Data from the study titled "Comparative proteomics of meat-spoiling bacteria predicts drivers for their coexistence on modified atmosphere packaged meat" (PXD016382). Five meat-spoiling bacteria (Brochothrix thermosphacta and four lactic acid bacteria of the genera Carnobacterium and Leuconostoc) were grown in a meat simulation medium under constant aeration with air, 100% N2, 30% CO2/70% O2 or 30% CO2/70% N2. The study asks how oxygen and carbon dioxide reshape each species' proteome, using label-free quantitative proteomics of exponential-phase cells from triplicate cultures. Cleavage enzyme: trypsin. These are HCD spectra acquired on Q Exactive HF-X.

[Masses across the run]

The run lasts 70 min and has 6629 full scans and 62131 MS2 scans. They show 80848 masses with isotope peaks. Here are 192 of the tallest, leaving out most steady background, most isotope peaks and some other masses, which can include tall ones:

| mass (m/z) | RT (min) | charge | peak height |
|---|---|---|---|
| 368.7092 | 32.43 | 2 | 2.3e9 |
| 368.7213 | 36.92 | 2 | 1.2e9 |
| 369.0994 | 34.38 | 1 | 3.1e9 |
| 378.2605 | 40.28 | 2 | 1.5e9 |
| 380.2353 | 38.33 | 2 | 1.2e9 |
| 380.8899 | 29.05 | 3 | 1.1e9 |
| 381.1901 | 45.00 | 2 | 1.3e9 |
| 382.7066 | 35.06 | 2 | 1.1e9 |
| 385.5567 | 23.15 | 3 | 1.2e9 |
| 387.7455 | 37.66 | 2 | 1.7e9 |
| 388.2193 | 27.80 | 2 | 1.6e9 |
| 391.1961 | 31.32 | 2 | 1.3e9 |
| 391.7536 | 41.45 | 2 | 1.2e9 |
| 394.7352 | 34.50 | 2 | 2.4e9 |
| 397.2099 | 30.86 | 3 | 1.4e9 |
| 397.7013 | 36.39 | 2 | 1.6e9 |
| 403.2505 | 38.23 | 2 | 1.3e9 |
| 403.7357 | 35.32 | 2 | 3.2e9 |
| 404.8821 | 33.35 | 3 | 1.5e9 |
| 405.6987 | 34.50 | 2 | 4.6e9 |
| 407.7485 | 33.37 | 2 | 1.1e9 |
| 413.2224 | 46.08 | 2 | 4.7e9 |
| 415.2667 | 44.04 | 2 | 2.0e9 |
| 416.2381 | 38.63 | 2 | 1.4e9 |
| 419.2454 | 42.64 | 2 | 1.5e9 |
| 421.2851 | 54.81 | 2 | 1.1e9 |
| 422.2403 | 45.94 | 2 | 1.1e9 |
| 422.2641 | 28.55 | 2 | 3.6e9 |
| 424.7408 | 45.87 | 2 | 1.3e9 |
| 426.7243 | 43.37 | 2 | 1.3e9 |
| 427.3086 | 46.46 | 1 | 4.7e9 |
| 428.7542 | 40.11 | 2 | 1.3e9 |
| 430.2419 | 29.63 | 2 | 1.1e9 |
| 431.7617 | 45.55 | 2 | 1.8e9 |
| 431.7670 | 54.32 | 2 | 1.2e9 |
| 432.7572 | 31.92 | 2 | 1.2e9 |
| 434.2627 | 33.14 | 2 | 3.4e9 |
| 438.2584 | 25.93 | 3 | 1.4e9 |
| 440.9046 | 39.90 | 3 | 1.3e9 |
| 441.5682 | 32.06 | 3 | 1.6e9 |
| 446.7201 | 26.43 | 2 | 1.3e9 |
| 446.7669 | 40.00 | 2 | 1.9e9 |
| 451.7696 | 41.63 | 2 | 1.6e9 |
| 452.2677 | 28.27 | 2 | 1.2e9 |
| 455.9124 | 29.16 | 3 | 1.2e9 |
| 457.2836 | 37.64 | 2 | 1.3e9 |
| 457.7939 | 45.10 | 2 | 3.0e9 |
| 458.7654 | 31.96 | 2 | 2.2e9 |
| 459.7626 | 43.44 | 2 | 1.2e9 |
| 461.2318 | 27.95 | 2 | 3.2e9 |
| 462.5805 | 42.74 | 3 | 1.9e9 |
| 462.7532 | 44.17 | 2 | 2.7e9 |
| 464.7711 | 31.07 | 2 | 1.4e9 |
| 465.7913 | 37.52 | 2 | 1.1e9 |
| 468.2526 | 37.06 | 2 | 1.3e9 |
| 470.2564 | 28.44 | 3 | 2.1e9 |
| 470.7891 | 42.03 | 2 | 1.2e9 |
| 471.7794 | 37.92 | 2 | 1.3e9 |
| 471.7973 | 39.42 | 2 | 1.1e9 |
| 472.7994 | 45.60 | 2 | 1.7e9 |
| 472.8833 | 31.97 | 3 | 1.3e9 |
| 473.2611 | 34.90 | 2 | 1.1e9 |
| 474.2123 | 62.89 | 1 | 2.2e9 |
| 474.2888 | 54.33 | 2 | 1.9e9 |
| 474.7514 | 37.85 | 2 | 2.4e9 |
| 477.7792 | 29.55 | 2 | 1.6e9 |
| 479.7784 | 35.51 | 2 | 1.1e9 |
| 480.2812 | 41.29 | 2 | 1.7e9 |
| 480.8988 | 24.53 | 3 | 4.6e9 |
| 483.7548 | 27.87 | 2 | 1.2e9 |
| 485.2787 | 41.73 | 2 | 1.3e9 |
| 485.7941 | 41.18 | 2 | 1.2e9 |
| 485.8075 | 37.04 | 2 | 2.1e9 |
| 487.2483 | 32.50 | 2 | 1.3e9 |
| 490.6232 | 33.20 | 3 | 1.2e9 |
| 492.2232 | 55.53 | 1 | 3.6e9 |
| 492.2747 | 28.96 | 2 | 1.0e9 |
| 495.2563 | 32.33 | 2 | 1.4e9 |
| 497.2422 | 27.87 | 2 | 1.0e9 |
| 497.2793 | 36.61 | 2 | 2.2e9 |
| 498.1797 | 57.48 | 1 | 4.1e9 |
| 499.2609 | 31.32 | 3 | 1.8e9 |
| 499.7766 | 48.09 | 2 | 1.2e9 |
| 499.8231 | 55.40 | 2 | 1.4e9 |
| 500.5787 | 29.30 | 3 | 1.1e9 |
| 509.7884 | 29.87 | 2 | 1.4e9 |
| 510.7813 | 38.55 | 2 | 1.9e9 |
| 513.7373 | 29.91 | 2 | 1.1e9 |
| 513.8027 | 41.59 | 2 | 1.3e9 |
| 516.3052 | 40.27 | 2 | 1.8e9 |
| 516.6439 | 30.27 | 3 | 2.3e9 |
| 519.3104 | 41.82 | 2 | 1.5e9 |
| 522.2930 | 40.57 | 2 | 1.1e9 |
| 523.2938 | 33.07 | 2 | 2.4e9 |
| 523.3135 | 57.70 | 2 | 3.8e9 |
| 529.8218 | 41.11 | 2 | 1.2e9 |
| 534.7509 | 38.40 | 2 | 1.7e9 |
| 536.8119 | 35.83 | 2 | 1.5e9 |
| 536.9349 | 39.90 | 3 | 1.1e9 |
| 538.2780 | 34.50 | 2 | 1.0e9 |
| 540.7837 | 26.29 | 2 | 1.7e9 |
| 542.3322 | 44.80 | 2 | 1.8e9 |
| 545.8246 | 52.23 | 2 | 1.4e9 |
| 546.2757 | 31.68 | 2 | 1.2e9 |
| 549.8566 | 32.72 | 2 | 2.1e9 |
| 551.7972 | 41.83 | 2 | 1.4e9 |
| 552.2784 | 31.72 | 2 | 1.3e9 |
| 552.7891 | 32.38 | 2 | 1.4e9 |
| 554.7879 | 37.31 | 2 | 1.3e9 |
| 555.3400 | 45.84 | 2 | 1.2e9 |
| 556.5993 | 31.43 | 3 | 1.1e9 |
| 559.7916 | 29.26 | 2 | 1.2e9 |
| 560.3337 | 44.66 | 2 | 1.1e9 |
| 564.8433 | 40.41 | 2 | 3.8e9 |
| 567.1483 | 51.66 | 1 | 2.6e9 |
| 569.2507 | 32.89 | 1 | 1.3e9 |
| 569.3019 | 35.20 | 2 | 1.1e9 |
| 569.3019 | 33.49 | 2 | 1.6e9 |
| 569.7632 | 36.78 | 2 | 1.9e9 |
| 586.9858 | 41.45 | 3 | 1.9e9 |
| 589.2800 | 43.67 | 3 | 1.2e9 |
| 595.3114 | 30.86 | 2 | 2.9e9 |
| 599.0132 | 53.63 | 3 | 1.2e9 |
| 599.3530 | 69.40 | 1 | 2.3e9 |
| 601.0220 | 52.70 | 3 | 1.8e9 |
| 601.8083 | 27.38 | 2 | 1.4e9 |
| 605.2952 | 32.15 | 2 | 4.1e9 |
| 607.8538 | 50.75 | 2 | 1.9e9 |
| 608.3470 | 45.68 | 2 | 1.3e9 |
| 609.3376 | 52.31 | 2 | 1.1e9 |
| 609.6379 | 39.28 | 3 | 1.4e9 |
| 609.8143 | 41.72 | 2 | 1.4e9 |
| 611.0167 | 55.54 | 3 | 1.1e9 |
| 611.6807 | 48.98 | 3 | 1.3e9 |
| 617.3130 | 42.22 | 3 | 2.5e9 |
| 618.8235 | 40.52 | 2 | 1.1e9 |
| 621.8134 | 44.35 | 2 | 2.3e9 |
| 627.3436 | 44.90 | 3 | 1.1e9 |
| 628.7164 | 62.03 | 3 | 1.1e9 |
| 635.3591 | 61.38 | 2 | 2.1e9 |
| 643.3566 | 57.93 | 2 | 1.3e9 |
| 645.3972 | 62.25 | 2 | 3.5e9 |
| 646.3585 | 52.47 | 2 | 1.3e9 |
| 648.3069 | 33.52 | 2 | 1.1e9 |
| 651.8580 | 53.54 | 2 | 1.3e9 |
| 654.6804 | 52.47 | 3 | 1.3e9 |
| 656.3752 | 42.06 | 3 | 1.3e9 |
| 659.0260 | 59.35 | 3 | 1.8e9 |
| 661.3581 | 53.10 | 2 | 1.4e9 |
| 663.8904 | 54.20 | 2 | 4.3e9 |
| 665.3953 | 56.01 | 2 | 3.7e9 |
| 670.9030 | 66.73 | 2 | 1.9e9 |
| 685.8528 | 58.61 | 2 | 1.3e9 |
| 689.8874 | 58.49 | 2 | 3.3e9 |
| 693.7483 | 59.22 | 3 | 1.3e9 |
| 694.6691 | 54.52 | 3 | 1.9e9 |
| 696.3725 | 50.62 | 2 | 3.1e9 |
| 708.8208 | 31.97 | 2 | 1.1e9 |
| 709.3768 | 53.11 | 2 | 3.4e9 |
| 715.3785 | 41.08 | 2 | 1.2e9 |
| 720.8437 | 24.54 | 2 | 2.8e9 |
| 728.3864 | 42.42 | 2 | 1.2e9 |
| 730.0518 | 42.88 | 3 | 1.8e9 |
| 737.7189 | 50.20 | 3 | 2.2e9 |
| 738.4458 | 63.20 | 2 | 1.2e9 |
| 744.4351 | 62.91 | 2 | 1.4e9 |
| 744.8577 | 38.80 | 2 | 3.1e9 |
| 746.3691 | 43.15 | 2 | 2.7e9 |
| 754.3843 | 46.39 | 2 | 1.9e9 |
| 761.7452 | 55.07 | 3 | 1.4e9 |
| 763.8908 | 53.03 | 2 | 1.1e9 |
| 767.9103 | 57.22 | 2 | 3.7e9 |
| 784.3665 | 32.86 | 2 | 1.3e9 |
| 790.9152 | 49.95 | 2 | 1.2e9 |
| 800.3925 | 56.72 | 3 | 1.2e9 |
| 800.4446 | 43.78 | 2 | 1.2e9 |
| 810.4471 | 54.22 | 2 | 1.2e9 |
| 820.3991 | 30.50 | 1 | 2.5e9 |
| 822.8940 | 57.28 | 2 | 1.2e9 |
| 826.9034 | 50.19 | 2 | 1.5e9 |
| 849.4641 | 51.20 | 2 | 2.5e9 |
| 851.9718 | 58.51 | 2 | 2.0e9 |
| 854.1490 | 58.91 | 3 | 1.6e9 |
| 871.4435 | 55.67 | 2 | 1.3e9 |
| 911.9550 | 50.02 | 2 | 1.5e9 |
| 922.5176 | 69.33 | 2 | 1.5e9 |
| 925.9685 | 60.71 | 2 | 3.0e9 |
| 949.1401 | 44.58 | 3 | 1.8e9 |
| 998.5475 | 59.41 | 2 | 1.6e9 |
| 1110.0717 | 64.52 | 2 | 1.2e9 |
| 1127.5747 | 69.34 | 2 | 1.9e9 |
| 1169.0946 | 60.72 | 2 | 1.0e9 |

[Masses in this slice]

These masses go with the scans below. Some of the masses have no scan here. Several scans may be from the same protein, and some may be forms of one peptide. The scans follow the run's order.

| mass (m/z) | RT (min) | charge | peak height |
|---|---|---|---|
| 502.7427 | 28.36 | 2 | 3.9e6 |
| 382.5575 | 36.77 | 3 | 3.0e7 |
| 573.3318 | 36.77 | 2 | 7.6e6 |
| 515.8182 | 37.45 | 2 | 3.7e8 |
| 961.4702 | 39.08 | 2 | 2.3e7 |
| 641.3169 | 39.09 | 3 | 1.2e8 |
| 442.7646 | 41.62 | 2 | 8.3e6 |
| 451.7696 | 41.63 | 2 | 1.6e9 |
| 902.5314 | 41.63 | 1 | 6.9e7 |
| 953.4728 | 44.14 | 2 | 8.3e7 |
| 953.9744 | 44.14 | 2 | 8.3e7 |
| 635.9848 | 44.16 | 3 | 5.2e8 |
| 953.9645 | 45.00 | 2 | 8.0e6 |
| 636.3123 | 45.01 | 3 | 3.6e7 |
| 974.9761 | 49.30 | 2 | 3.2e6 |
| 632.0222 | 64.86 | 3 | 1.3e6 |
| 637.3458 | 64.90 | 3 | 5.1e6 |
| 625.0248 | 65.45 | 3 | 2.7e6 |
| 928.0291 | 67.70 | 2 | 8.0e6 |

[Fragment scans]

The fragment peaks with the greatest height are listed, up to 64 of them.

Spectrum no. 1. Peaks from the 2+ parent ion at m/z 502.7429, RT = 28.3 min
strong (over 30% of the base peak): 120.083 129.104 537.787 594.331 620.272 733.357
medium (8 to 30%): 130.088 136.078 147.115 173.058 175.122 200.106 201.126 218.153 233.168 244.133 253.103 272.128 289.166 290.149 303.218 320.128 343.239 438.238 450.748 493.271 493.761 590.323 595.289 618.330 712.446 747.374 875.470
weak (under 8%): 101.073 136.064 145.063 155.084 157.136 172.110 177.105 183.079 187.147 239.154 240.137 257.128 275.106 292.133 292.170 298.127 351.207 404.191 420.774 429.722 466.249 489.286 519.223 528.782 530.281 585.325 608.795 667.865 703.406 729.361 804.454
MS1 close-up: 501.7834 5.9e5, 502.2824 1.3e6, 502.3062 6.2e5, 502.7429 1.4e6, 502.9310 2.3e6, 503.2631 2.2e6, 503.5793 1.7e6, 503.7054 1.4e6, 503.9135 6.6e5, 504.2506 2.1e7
Peaks accounted for: 145.063 is a2, 173.058 is b2, 175.122 is y1, 244.133 is a3, 272.128 is b3, 289.166 is y2, 404.191 is y3, 519.223 is y4, 620.272 is y5, 733.357 is y6
Peptide: DGVITN[+0.9840]DNR
Probability: 85%
Next best: DGVITNDN[+0.9840]R (10%)
The doubt is over which residue is modified.
Source protein: Phosphoglycerate kinase (pgk, A0AAW9JT32)

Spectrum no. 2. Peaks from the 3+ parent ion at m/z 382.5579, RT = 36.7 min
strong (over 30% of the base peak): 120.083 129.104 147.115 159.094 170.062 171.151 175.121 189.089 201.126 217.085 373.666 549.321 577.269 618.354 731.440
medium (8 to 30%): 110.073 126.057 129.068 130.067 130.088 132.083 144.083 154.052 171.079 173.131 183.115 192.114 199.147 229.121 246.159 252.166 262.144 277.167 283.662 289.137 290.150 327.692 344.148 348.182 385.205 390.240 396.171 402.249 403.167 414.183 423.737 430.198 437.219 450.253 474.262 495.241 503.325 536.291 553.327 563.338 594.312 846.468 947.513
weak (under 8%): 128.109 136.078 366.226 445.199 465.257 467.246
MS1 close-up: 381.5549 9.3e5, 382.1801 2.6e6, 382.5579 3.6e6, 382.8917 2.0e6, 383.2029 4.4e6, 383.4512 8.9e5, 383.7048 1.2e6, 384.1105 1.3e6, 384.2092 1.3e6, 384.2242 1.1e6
Peaks accounted for: 129.104 is y1-H2O, 130.088 is y1-NH3, 147.115 is y1, 171.151 is a2, 199.147 is b2, 252.166 is y4 2+, 262.144 is y2, 344.148 is int(DLD), 366.226 is y6 2+, 390.240 is y3, 423.737 is y7 2+, 445.199 is int(TDLD), 465.257 is y8-H2O 2+, 474.262 is y8 2+, 503.325 is y4, 618.354 is y5, 731.440 is y6, 846.468 is y7, 947.513 is y8
Peptide: VVTDLDLKDK
Probability: 99%
Source protein: Phosphoglycerate kinase (pgk, A0AAW9JT32)

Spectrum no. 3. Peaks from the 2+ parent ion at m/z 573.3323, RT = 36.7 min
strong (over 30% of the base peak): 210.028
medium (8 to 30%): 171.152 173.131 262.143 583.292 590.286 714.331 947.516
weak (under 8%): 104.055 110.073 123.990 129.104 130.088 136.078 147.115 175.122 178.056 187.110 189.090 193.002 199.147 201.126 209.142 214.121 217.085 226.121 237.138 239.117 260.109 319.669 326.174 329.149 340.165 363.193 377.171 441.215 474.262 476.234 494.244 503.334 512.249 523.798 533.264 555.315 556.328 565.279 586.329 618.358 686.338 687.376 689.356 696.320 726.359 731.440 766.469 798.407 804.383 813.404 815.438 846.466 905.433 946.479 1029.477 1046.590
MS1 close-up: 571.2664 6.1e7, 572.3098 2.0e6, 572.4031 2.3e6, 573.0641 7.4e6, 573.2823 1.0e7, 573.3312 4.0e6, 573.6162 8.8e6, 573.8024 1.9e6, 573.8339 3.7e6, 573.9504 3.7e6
Same neutral mass as scan 2, at another charge and at about the same time. Recurring here: scan 2's b2, y1, y2, y5, y6, y7, y8 and y8 2+.
Peaks accounted for: 129.104 is y1-H2O, 130.088 is y1-NH3, 147.115 is y1, 171.152 is a2, 199.147 is b2, 262.143 is y2, 474.262 is y8 2+, 523.798 is y9 2+, 618.358 is y5, 731.440 is y6, 846.466 is y7, 947.516 is y8, 1046.590 is y9
Peptide: VVTDLDLKDK
Probability: 99%
Source protein: Phosphoglycerate kinase (pgk, A0AAW9JT32)
Apparently also in the isolation window: TTHTAAMVTDVGGVDDK (3+), giving 340.165 is b3, 377.171 is y3, 441.215 is b4, 512.249 is b5, 533.264 is y5, 583.292 is b6, 590.286 is y6, 689.356 is y7, 714.331 is b7, 804.383 is y8, 813.404 is b8, 905.433 is y9, 1029.477 is b10

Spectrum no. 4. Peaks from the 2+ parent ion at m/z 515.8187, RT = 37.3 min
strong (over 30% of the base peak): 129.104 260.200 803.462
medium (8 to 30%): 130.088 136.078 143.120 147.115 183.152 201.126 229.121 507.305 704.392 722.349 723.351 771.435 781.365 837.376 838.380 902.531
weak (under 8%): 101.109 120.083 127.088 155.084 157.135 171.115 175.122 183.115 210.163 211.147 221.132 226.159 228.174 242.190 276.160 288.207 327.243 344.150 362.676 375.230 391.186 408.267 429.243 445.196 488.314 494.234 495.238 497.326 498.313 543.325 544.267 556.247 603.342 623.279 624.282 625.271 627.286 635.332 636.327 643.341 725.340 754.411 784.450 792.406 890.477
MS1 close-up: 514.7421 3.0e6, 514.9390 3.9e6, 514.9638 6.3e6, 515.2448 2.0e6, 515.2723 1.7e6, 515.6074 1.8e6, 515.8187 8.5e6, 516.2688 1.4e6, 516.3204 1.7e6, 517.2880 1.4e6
Peaks accounted for: 101.109 is a1, 129.104 is y1-H2O, 130.088 is y1-NH3, 147.115 is y1, 210.163 is b2-H2O, 211.147 is b2-NH3, 228.174 is b2, 242.190 is y2-H2O, 260.200 is y2, 327.243 is b3, 344.150 is int(DLD), 375.230 is y3, 429.243 is int(VTDL), 445.196 is int(TDLD), 488.314 is y4, 507.305 is parent-NH3 2+, 543.325 is b5, 603.342 is y5, 704.392 is y6, 754.411 is b7-NH3, 771.435 is b7, 803.462 is y7, 902.531 is y8
Peptide: KVVTDLDLK
Probability: 99%
Source protein: Phosphoglycerate kinase (pgk, A0AAW9JT32)

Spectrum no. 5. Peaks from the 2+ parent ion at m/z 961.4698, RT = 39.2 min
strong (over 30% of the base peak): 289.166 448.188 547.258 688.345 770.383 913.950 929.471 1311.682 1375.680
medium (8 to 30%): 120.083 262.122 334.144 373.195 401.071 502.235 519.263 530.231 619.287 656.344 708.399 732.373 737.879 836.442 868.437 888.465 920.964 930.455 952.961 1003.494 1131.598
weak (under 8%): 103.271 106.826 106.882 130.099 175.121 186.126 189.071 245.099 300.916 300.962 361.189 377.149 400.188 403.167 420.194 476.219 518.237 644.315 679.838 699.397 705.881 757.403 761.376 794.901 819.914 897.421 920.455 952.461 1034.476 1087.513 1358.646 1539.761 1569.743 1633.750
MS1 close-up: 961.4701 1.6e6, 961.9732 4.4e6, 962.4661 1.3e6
Peaks accounted for: 120.083 is Imm-F, 175.121 is y1, 245.099 is int(PM[+15.9949]), 262.122 is int(FN), 289.166 is y2, 334.144 is b3, 361.189 is int(FNV), 373.195 is int(PM[+15.9949]K), 377.149 is int(DFN), 420.194 is a4, 448.188 is b4, 476.219 is int(DFNV), 518.237 is y4, 519.263 is a5, 530.231 is b5-NH3, 547.258 is b5, 619.287 is y5, 644.315 is b6, 656.344 is y12-CH4SO 2+, 688.345 is y12 2+, 705.881 is y13-CH4SO 2+, 732.373 is y6, 737.879 is y13 2+, 794.901 is y14 2+, 836.442 is y15-CH4SO 2+, 868.437 is y15 2+, 888.465 is y8, 929.471 is parent-CH4SO 2+, 952.461 is parent-H2O 2+, 952.961 is parent-NH3 2+, 1003.494 is y9, 1034.476 is b9, 1131.598 is y10, 1311.682 is y12-CH4SO, 1358.646 is y12-NH3, 1375.680 is y12
Peptide: ADFNVPM[+15.9949]KDGVITNDNR
Probability: 99%
Source protein: Phosphoglycerate kinase (pgk, A0AAW9JT32)

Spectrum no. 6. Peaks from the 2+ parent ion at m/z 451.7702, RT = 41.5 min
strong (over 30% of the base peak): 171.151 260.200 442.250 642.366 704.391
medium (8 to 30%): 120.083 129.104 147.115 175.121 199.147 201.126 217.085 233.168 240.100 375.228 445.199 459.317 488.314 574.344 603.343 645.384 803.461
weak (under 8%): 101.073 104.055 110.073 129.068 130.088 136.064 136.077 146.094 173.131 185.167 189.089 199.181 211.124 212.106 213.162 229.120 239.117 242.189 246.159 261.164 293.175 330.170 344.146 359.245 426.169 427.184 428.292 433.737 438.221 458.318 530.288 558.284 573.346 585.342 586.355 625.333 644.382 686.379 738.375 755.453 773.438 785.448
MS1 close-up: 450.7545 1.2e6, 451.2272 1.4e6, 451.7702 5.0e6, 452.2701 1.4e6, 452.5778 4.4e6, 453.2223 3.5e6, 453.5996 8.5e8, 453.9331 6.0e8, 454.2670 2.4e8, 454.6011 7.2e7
Relative to scan 4, the neutral mass is about 128.10 Da lighter. Recurring here: scan 4's y1, y2, y3, y4, y5, y6 and y7. Moved by the same mass: scan 4's b3 to 199.147 (b2 here).
Peaks accounted for: 129.104 is y1-H2O, 130.088 is y1-NH3, 147.115 is y1, 171.151 is a2, 173.131 is int(VT-CO), 189.089 is int(TD-CO), 199.147 is b2, 201.126 is int(VT), 217.085 is int(TD), 229.120 is int(DL), 242.189 is y2-H2O, 260.200 is y2, 330.170 is int(TDL), 375.228 is y3, 445.199 is int(TDLD), 488.314 is y4, 603.343 is y5, 625.333 is b6-H2O, 686.379 is y6-H2O, 704.391 is y6, 785.448 is y7-H2O, 803.461 is y7
Peptide: VVTDLDLK
Probability: 99%
Source protein: Phosphoglycerate kinase (pgk, A0AAW9JT32)

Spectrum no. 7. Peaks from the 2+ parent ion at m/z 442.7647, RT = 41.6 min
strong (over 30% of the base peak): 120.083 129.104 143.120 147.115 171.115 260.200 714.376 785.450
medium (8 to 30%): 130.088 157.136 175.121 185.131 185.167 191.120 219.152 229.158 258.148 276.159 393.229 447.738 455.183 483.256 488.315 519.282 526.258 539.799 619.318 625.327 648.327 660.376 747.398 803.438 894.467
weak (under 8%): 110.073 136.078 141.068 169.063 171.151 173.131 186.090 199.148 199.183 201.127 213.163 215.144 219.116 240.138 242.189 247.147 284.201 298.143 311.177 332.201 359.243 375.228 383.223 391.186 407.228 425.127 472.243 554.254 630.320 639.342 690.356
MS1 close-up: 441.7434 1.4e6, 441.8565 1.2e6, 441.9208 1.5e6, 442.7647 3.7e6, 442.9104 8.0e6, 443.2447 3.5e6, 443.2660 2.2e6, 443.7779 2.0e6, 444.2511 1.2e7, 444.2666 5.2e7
Peaks accounted for: 129.104 is y1-H2O, 130.088 is y1-NH3, 147.115 is y1, 171.151 is a2, 199.148 is b2, 242.189 is y2-H2O, 260.200 is y2, 298.143 is int(VTD[-18.0106]), 375.228 is y3, 393.229 is y7 2+, 488.315 is y4, 625.327 is b6, 785.450 is y7
Peptide: VVTD[-18.0106]LDLK
Probability: 50%
Next best: VVT[-18.0106]DLDLK (40%)
The doubt is over which residue is modified.
Source protein: Phosphoglycerate kinase (pgk, A0AAW9JT32)

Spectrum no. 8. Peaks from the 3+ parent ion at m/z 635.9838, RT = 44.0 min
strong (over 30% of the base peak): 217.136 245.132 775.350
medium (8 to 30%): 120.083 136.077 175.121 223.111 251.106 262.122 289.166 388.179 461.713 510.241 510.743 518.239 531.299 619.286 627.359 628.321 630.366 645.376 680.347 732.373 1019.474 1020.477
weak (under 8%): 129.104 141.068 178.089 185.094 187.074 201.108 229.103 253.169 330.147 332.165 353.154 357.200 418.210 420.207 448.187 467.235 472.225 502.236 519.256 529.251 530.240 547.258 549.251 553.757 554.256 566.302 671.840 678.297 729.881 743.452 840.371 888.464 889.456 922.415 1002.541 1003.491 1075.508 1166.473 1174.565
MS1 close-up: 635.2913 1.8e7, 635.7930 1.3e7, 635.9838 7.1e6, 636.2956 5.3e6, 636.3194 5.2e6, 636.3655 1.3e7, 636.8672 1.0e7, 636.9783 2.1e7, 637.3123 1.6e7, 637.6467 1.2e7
Compared with scan 5, the neutral mass is about 16.00 Da lighter. Recurring here: that scan's b5, y1, y2, y4, y5, y6, y8 and y9. Shifted by that mass, divided by the ion's charge: scan 5's y12 2+ to 680.347, y13 2+ to 729.881.
Peaks accounted for: 120.083 is Imm-F, 175.121 is y1, 187.074 is b2, 201.108 is int(PM-CO), 229.103 is int(PM), 251.106 is y4-NH3 2+, 262.122 is int(FN), 289.166 is y2, 357.200 is int(PMK), 448.187 is b4, 472.225 is int(PMKD), 518.239 is y4, 529.251 is b5-H2O, 547.258 is b5, 566.302 is y10 2+, 619.286 is y5, 628.321 is int(PMKDGV), 671.840 is y12-NH3 2+, 680.347 is y12 2+, 729.881 is y13 2+, 732.373 is y6, 775.350 is b7, 888.464 is y8, 1003.491 is y9, 1075.508 is b10, 1174.565 is b11
Peptide: ADFNVPMKDGVITNDNR
Probability: 99%
Source protein: Phosphoglycerate kinase (pgk, A0AAW9JT32)
Apparently also in the isolation window: YSPFPEEMNR (2+), giving 420.207 is y3, 549.251 is y4, 678.297 is y5, 922.415 is y7, 1019.474 is y8

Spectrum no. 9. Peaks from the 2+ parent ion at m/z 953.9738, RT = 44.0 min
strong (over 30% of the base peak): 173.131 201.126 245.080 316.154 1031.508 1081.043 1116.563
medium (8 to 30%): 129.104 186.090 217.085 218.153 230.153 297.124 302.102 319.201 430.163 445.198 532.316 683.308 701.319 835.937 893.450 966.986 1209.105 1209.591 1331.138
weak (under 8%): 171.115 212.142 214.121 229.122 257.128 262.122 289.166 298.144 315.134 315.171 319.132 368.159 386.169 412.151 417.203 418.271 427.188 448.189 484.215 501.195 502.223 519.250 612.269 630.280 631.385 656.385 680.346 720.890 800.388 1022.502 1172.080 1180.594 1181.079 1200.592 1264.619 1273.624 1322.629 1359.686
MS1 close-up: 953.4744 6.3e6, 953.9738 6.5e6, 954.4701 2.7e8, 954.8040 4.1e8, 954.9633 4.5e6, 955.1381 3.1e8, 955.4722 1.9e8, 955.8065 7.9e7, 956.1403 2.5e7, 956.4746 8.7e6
Peaks accounted for: no assignments
Peptide: unassigned

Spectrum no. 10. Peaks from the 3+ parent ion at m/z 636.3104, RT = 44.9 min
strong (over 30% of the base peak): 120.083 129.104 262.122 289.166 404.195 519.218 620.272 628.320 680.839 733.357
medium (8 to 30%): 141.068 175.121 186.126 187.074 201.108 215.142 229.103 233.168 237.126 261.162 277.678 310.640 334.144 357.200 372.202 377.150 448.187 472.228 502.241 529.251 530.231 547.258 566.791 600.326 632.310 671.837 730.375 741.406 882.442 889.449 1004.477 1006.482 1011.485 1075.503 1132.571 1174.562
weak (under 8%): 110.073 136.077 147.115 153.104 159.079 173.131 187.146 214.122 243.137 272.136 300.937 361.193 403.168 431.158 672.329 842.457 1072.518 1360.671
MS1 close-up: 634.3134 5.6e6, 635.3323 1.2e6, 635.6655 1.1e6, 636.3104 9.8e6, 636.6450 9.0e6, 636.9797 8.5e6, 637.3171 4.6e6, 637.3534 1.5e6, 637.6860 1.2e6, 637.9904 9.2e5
Compared with scan 8, the neutral mass is about 0.98 Da heavier. The peaks in common include that scan's b2, b4, b5, b10, b11, y1 and y2. Shifted by that mass: that scan's y4 to 519.218, y5 to 620.272, y6 to 733.357, y8 to 889.449, y9 to 1004.477.
Peaks accounted for: 120.083 is Imm-F, 159.079 is a2, 175.121 is y1, 186.126 is int(NV-CO), 187.074 is b2, 187.146 is int(IT-CO), 201.108 is int(PM-CO), 214.122 is int(NV), 215.142 is int(IT), 229.103 is int(PM), 262.122 is int(FN), 272.136 is y2-NH3, 289.166 is y2, 310.640 is y5 2+, 334.144 is b3, 357.200 is int(PMK), 361.193 is int(FNV), 377.150 is int(DFN), 404.195 is y3, 431.158 is b4-NH3, 448.187 is b4, 472.228 is int(PMKD), 519.218 is y4, 529.251 is b5-H2O, 530.231 is b5-NH3, 547.258 is b5, 566.791 is y10 2+, 620.272 is y5, 628.320 is int(PMKDGV), 632.310 is y11 2+, 671.837 is y12-H2O 2+, 672.329 is y12-NH3 2+, 680.839 is y12 2+, 730.375 is y13 2+, 733.357 is y6, 889.449 is y8, 1004.477 is y9, 1075.503 is b10, 1132.571 is y10, 1174.562 is b11, 1360.671 is y12
Peptide: ADFNVPMKDGVITN[+0.9840]DNR
Probability: 99%
Source protein: Phosphoglycerate kinase (pgk, A0AAW9JT32)

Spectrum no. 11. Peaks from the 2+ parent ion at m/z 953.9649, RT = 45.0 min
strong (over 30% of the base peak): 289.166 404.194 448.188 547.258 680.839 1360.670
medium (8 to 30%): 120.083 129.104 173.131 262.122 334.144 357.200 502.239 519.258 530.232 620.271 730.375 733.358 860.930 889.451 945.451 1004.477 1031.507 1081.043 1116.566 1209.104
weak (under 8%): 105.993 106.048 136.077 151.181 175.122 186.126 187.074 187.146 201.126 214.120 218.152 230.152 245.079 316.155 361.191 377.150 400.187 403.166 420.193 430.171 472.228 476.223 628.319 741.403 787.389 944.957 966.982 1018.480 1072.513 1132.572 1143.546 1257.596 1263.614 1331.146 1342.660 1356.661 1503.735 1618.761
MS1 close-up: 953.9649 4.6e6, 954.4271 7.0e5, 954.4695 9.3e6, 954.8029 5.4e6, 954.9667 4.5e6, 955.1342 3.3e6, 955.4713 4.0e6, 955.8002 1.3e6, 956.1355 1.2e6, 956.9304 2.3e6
Same neutral mass as scan 10, in a different charge state and at about the same time. Shared peaks include scan 10's y5, y6, y8, y9, y10, y12, y12 2+ and y13 2+.
Peaks accounted for: 120.083 is Imm-F, 175.122 is y1, 186.126 is int(NV-CO), 187.074 is b2, 214.120 is int(NV), 262.122 is int(FN), 289.166 is y2, 334.144 is b3, 357.200 is int(PMK), 361.191 is int(FNV), 377.150 is int(DFN), 404.194 is y3, 420.193 is a4, 448.188 is b4, 472.228 is int(PMKD), 476.223 is int(DFNV), 530.232 is b5-NH3, 547.258 is b5, 620.271 is y5, 628.319 is int(PMKDGV), 680.839 is y12 2+, 730.375 is y13 2+, 733.358 is y6, 787.389 is y14 2+, 860.930 is y15 2+, 889.451 is y8, 944.957 is parent-H2O 2+, 945.451 is parent-NH3 2+, 1004.477 is y9, 1018.480 is b9, 1132.572 is y10, 1263.614 is y11, 1342.660 is y12-H2O, 1360.670 is y12, 1503.735 is b14, 1618.761 is b15
Peptide: ADFNVPMKDGVITN[+0.9840]DNR
Probability: 99%
Source protein: Phosphoglycerate kinase (pgk, A0AAW9JT32)

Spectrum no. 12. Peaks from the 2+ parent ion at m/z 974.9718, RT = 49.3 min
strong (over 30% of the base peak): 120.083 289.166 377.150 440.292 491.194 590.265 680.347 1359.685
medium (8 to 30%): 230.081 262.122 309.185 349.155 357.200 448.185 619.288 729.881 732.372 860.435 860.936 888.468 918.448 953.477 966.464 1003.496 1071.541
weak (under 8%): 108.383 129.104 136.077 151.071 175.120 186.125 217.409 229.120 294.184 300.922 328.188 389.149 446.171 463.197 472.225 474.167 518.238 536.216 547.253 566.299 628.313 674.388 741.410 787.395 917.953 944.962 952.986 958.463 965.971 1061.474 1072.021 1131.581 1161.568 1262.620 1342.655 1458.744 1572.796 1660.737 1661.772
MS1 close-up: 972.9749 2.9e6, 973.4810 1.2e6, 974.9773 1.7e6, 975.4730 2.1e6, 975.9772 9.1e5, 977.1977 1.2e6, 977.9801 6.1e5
Compared with scan 8, this peptide measures about 43.00 Da heavier. Recurring here: scan 8's y4, y5, y6, y8, y9, y10 2+, y12 2+ and y13 2+. Moved by the same mass: scan 8's b2 to 230.081, b4 to 491.194, b5 to 590.265.
Peaks accounted for: 120.083 is Imm-F, 175.120 is y1, 230.081 is b2, 262.122 is int(FN), 289.166 is y2, 349.155 is a3, 357.200 is int(PMK), 377.150 is b3, 463.197 is a4, 472.225 is int(PMKD), 474.167 is b4-NH3, 491.194 is b4, 518.238 is y4, 566.299 is y10 2+, 590.265 is b5, 619.288 is y5, 680.347 is y12 2+, 729.881 is y13 2+, 732.372 is y6, 860.435 is y15 2+, 860.936 is y15 2+ M+1, 888.468 is y8, 917.953 is y16 2+, 918.448 is y16 2+ M+1, 965.971 is parent-H2O 2+, 966.464 is parent-NH3 2+, 1003.496 is y9, 1061.474 is b9, 1131.581 is y10, 1262.620 is y11, 1342.655 is y12-NH3, 1359.685 is y12, 1458.744 is y13, 1572.796 is y14
Peptide: [+43.0058]-ADFNVPMKDGVITNDNR
Probability: 90%
Source protein: Phosphoglycerate kinase (pgk, A0AAW9JT32)

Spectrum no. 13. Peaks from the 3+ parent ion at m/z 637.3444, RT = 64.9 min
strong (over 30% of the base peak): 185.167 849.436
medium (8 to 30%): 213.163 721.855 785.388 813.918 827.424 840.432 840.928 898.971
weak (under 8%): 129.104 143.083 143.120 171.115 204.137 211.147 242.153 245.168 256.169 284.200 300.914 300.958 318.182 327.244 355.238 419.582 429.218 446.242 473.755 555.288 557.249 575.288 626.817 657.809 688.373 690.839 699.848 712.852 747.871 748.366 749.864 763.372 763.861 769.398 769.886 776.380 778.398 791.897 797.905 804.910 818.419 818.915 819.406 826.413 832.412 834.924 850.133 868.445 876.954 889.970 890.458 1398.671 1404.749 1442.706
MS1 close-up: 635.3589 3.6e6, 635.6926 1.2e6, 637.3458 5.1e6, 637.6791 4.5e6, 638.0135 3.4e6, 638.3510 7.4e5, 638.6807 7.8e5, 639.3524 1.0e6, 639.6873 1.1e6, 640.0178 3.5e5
Peaks accounted for: 129.104 is y1-H2O, 143.083 is int(AA), 143.120 is int(VA-CO), 171.115 is int(VA), 185.167 is a2, 204.137 is y2, 211.147 is int(LP), 213.163 is b2, 242.153 is int(VAA), 256.169 is int(AAL), 284.200 is b3, 318.182 is y3, 327.244 is a4, 355.238 is b4, 429.218 is y4-NH3, 446.242 is y4, 473.755 is y8-H2O 2+, 575.288 is y5, 688.373 is y6, 712.852 is y12-H2O 2+, 721.855 is y12 2+, 769.398 is y13-H2O 2+, 769.886 is y13-NH3 2+, 778.398 is y13 2+, 804.910 is y14-H2O 2+, 813.918 is y14 2+, 840.432 is y15-H2O 2+, 840.928 is y15-NH3 2+, 849.436 is y15 2+, 889.970 is y16-H2O 2+, 890.458 is y16-NH3 2+, 898.971 is y16 2+, 1442.706 is y12
Peptide: IVAALPTLEYILEQNGK, carrying a calcium ion in place of two protons (+37.947 Da) at an undetermined site
Probability: 45%
Next best: IVAALPTIEYILEQNGK plus a calcium ion in place of two protons (+37.947 Da), site not determined (45%)
Leucine and isoleucine cannot be told apart here.
Source protein: Phosphoglycerate kinase (pgk, A0AAW9JT32)

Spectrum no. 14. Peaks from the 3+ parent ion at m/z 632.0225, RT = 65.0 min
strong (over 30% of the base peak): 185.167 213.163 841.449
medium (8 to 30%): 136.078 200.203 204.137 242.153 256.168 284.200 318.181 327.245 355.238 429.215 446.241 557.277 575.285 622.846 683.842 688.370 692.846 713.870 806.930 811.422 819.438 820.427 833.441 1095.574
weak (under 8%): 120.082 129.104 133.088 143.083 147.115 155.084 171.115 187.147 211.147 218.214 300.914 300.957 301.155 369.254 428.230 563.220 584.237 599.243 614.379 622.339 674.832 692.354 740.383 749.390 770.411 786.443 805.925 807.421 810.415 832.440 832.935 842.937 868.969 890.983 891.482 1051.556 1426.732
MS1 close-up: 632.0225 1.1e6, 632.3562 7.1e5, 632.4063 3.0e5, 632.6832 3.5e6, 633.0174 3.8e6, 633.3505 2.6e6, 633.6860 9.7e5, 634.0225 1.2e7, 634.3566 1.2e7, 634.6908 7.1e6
Peaks accounted for: 129.104 is y1-H2O, 136.078 is Imm-Y, 143.083 is int(AA), 147.115 is y1, 171.115 is int(VA), 185.167 is a2, 204.137 is y2, 211.147 is int(LP), 213.163 is b2, 242.153 is int(VAA), 256.168 is int(AAL), 284.200 is b3, 301.155 is y3-NH3, 318.181 is y3, 327.245 is a4, 355.238 is b4, 428.230 is y4-H2O, 429.215 is y4-NH3, 446.241 is y4, 557.277 is y5-H2O, 575.285 is y5, 688.370 is y6, 713.870 is y12 2+, 770.411 is y13 2+, 805.925 is y14 2+, 832.440 is y15-H2O 2+, 832.935 is y15-NH3 2+, 833.441 is y15-NH3 2+ M+1, 841.449 is y15 2+, 890.983 is y16 2+, 891.482 is y16 2+ M+1, 1426.732 is y12
Peptide: IVAALPTLEYILEQNGK with a sodium ion in place of a proton (+21.982 Da); the site is not settled
Probability: 45%
Next best: IVAALPTIEYILEQNGK and a sodium ion in place of a proton (+21.982 Da), position not fixed by the fragments (45%)
Leucine and isoleucine cannot be told apart here.
Source protein: Phosphoglycerate kinase (pgk, A0AAW9JT32)

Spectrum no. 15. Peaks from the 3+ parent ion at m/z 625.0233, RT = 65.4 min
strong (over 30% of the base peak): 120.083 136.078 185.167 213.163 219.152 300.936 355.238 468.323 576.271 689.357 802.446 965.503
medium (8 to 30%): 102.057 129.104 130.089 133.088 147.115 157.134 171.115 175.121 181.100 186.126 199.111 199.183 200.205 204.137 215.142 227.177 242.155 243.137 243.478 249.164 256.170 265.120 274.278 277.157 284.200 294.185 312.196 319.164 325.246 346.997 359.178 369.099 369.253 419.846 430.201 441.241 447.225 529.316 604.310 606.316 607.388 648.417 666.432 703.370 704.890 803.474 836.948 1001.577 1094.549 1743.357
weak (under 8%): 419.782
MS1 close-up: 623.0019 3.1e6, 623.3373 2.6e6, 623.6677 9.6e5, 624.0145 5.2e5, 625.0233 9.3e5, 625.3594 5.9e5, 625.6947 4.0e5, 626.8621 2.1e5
Peaks accounted for: 102.057 is Imm-E, 129.104 is y1-H2O, 130.089 is y1-NH3, 136.078 is Imm-Y, 147.115 is y1, 171.115 is int(VA), 181.100 is int(PT-H2O), 185.167 is a2, 186.126 is y2-H2O, 199.111 is int(PT), 199.183 is int(IL-CO), 204.137 is y2, 213.163 is b2, 215.142 is int(TL), 227.177 is int(IL), 243.137 is int(LE), 249.164 is int(YI-CO), 256.170 is int(AAL), 277.157 is int(YI), 284.200 is b3, 294.185 is int(LPT-H2O), 312.196 is int(LPT), 319.164 is y3, 355.238 is b4, 430.201 is y4-NH3, 441.241 is int(PTLE), 447.225 is y4, 468.323 is b5, 576.271 is y5, 648.417 is b7-H2O, 666.432 is b7, 689.357 is y6, 703.370 is y12 2+, 802.446 is y7, 965.503 is y8, 1094.549 is y9
Peptide: IVAALPTLEYILEQN[+0.9840]GK
Probability: 50%
Next best: IVAALPTIEYILEQN[+0.9840]GK (50%)
Leucine and isoleucine cannot be told apart here.
Source protein: Phosphoglycerate kinase (pgk, A0AAW9JT32)

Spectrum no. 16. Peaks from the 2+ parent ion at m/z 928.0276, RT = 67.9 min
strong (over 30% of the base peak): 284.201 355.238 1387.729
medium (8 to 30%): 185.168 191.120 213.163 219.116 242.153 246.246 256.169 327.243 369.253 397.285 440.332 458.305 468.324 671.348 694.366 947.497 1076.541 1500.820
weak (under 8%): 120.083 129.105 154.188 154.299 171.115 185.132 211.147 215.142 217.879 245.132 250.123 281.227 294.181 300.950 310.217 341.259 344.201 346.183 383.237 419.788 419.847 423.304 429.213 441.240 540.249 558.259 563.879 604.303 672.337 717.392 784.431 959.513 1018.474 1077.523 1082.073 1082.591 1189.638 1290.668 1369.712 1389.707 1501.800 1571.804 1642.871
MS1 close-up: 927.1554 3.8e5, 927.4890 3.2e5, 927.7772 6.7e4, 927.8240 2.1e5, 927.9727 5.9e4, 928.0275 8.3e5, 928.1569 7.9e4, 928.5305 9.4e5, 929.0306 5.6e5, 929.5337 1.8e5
Peaks accounted for: 129.105 is y1-H2O, 171.115 is int(VA), 185.132 is int(AL), 185.168 is a2, 211.147 is int(LP), 213.163 is b2, 215.142 is int(TL), 242.153 is int(VAA), 256.169 is int(AAL), 284.201 is b3, 327.243 is a4, 355.238 is b4, 383.237 is int(ALPT), 429.213 is y4, 440.332 is a5, 441.240 is int(PTLE), 468.324 is b5, 540.249 is y5-H2O, 558.259 is y5, 604.303 is int(PTLEY), 671.348 is y6, 694.366 is y12 2+, 717.392 is int(PTLEYI), 784.431 is y7, 947.497 is y8, 1076.541 is y9, 1189.638 is y10, 1290.668 is y11, 1369.712 is y12-H2O, 1387.729 is y12, 1500.820 is y13
Peptide: IVAALPTLEYILEQN[-17.0265]GK
Probability: 35%
Next best: IVAALPTLEYILEQ[-17.0265]NGK (20%); IVAALPTIEYILEQ[-17.0265]NGK (20%)
Source protein: Phosphoglycerate kinase (pgk, A0AAW9JT32), if the peptide is right

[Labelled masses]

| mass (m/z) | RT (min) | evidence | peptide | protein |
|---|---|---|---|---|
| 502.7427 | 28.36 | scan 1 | DGVITN[+0.9840]DNR (site uncertain) | pgk |
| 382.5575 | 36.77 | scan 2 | VVTDLDLKDK | pgk |
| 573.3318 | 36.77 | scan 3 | VVTDLDLKDK | pgk |
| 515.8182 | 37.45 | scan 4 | KVVTDLDLK | pgk |
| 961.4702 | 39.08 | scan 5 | ADFNVPM[+15.9949]KDGVITNDNR | pgk |
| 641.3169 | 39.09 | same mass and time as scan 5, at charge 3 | ADFNVPM[+15.9949]KDGVITNDNR | pgk |
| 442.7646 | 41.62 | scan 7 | VVTD[-18.0106]LDLK (site uncertain) | pgk |
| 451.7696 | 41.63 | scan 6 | VVTDLDLK | pgk |
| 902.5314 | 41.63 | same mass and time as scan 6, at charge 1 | VVTDLDLK | pgk |
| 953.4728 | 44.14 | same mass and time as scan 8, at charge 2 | ADFNVPMKDGVITNDNR | pgk |
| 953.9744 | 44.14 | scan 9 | unassigned | - |
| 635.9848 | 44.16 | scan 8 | ADFNVPMKDGVITNDNR | pgk |
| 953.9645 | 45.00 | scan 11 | ADFNVPMKDGVITN[+0.9840]DNR | pgk |
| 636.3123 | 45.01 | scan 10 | ADFNVPMKDGVITN[+0.9840]DNR | pgk |
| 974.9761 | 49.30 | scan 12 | [+43.0058]-ADFNVPMKDGVITNDNR | pgk |
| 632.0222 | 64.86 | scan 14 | IVAALPTLEYILEQNGK with a sodium ion in place of a proton (+21.982 Da) (unlocalised) (I or L uncertain) | pgk |
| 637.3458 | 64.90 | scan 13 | IVAALPTLEYILEQNGK + a calcium ion in place of two protons (+37.947 Da) (site open) (I or L uncertain) | pgk |
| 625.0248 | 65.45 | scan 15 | IVAALPTLEYILEQN[+0.9840]GK (I or L uncertain) | pgk |
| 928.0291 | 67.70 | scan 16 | IVAALPTLEYILEQN[-17.0265]GK (only a guess) | pgk, if the peptide is right |

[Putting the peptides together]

- Scans 1, 2, 3, 4, 5, 6, 7, 8, 10, 11, 12, 13, 14 and 15: 6 peptides of Phosphoglycerate kinase (pgk, A0AAW9JT32). These scans cover residues 4-14 and 20-53 of its 394 residues. Scan 16 may belong here too.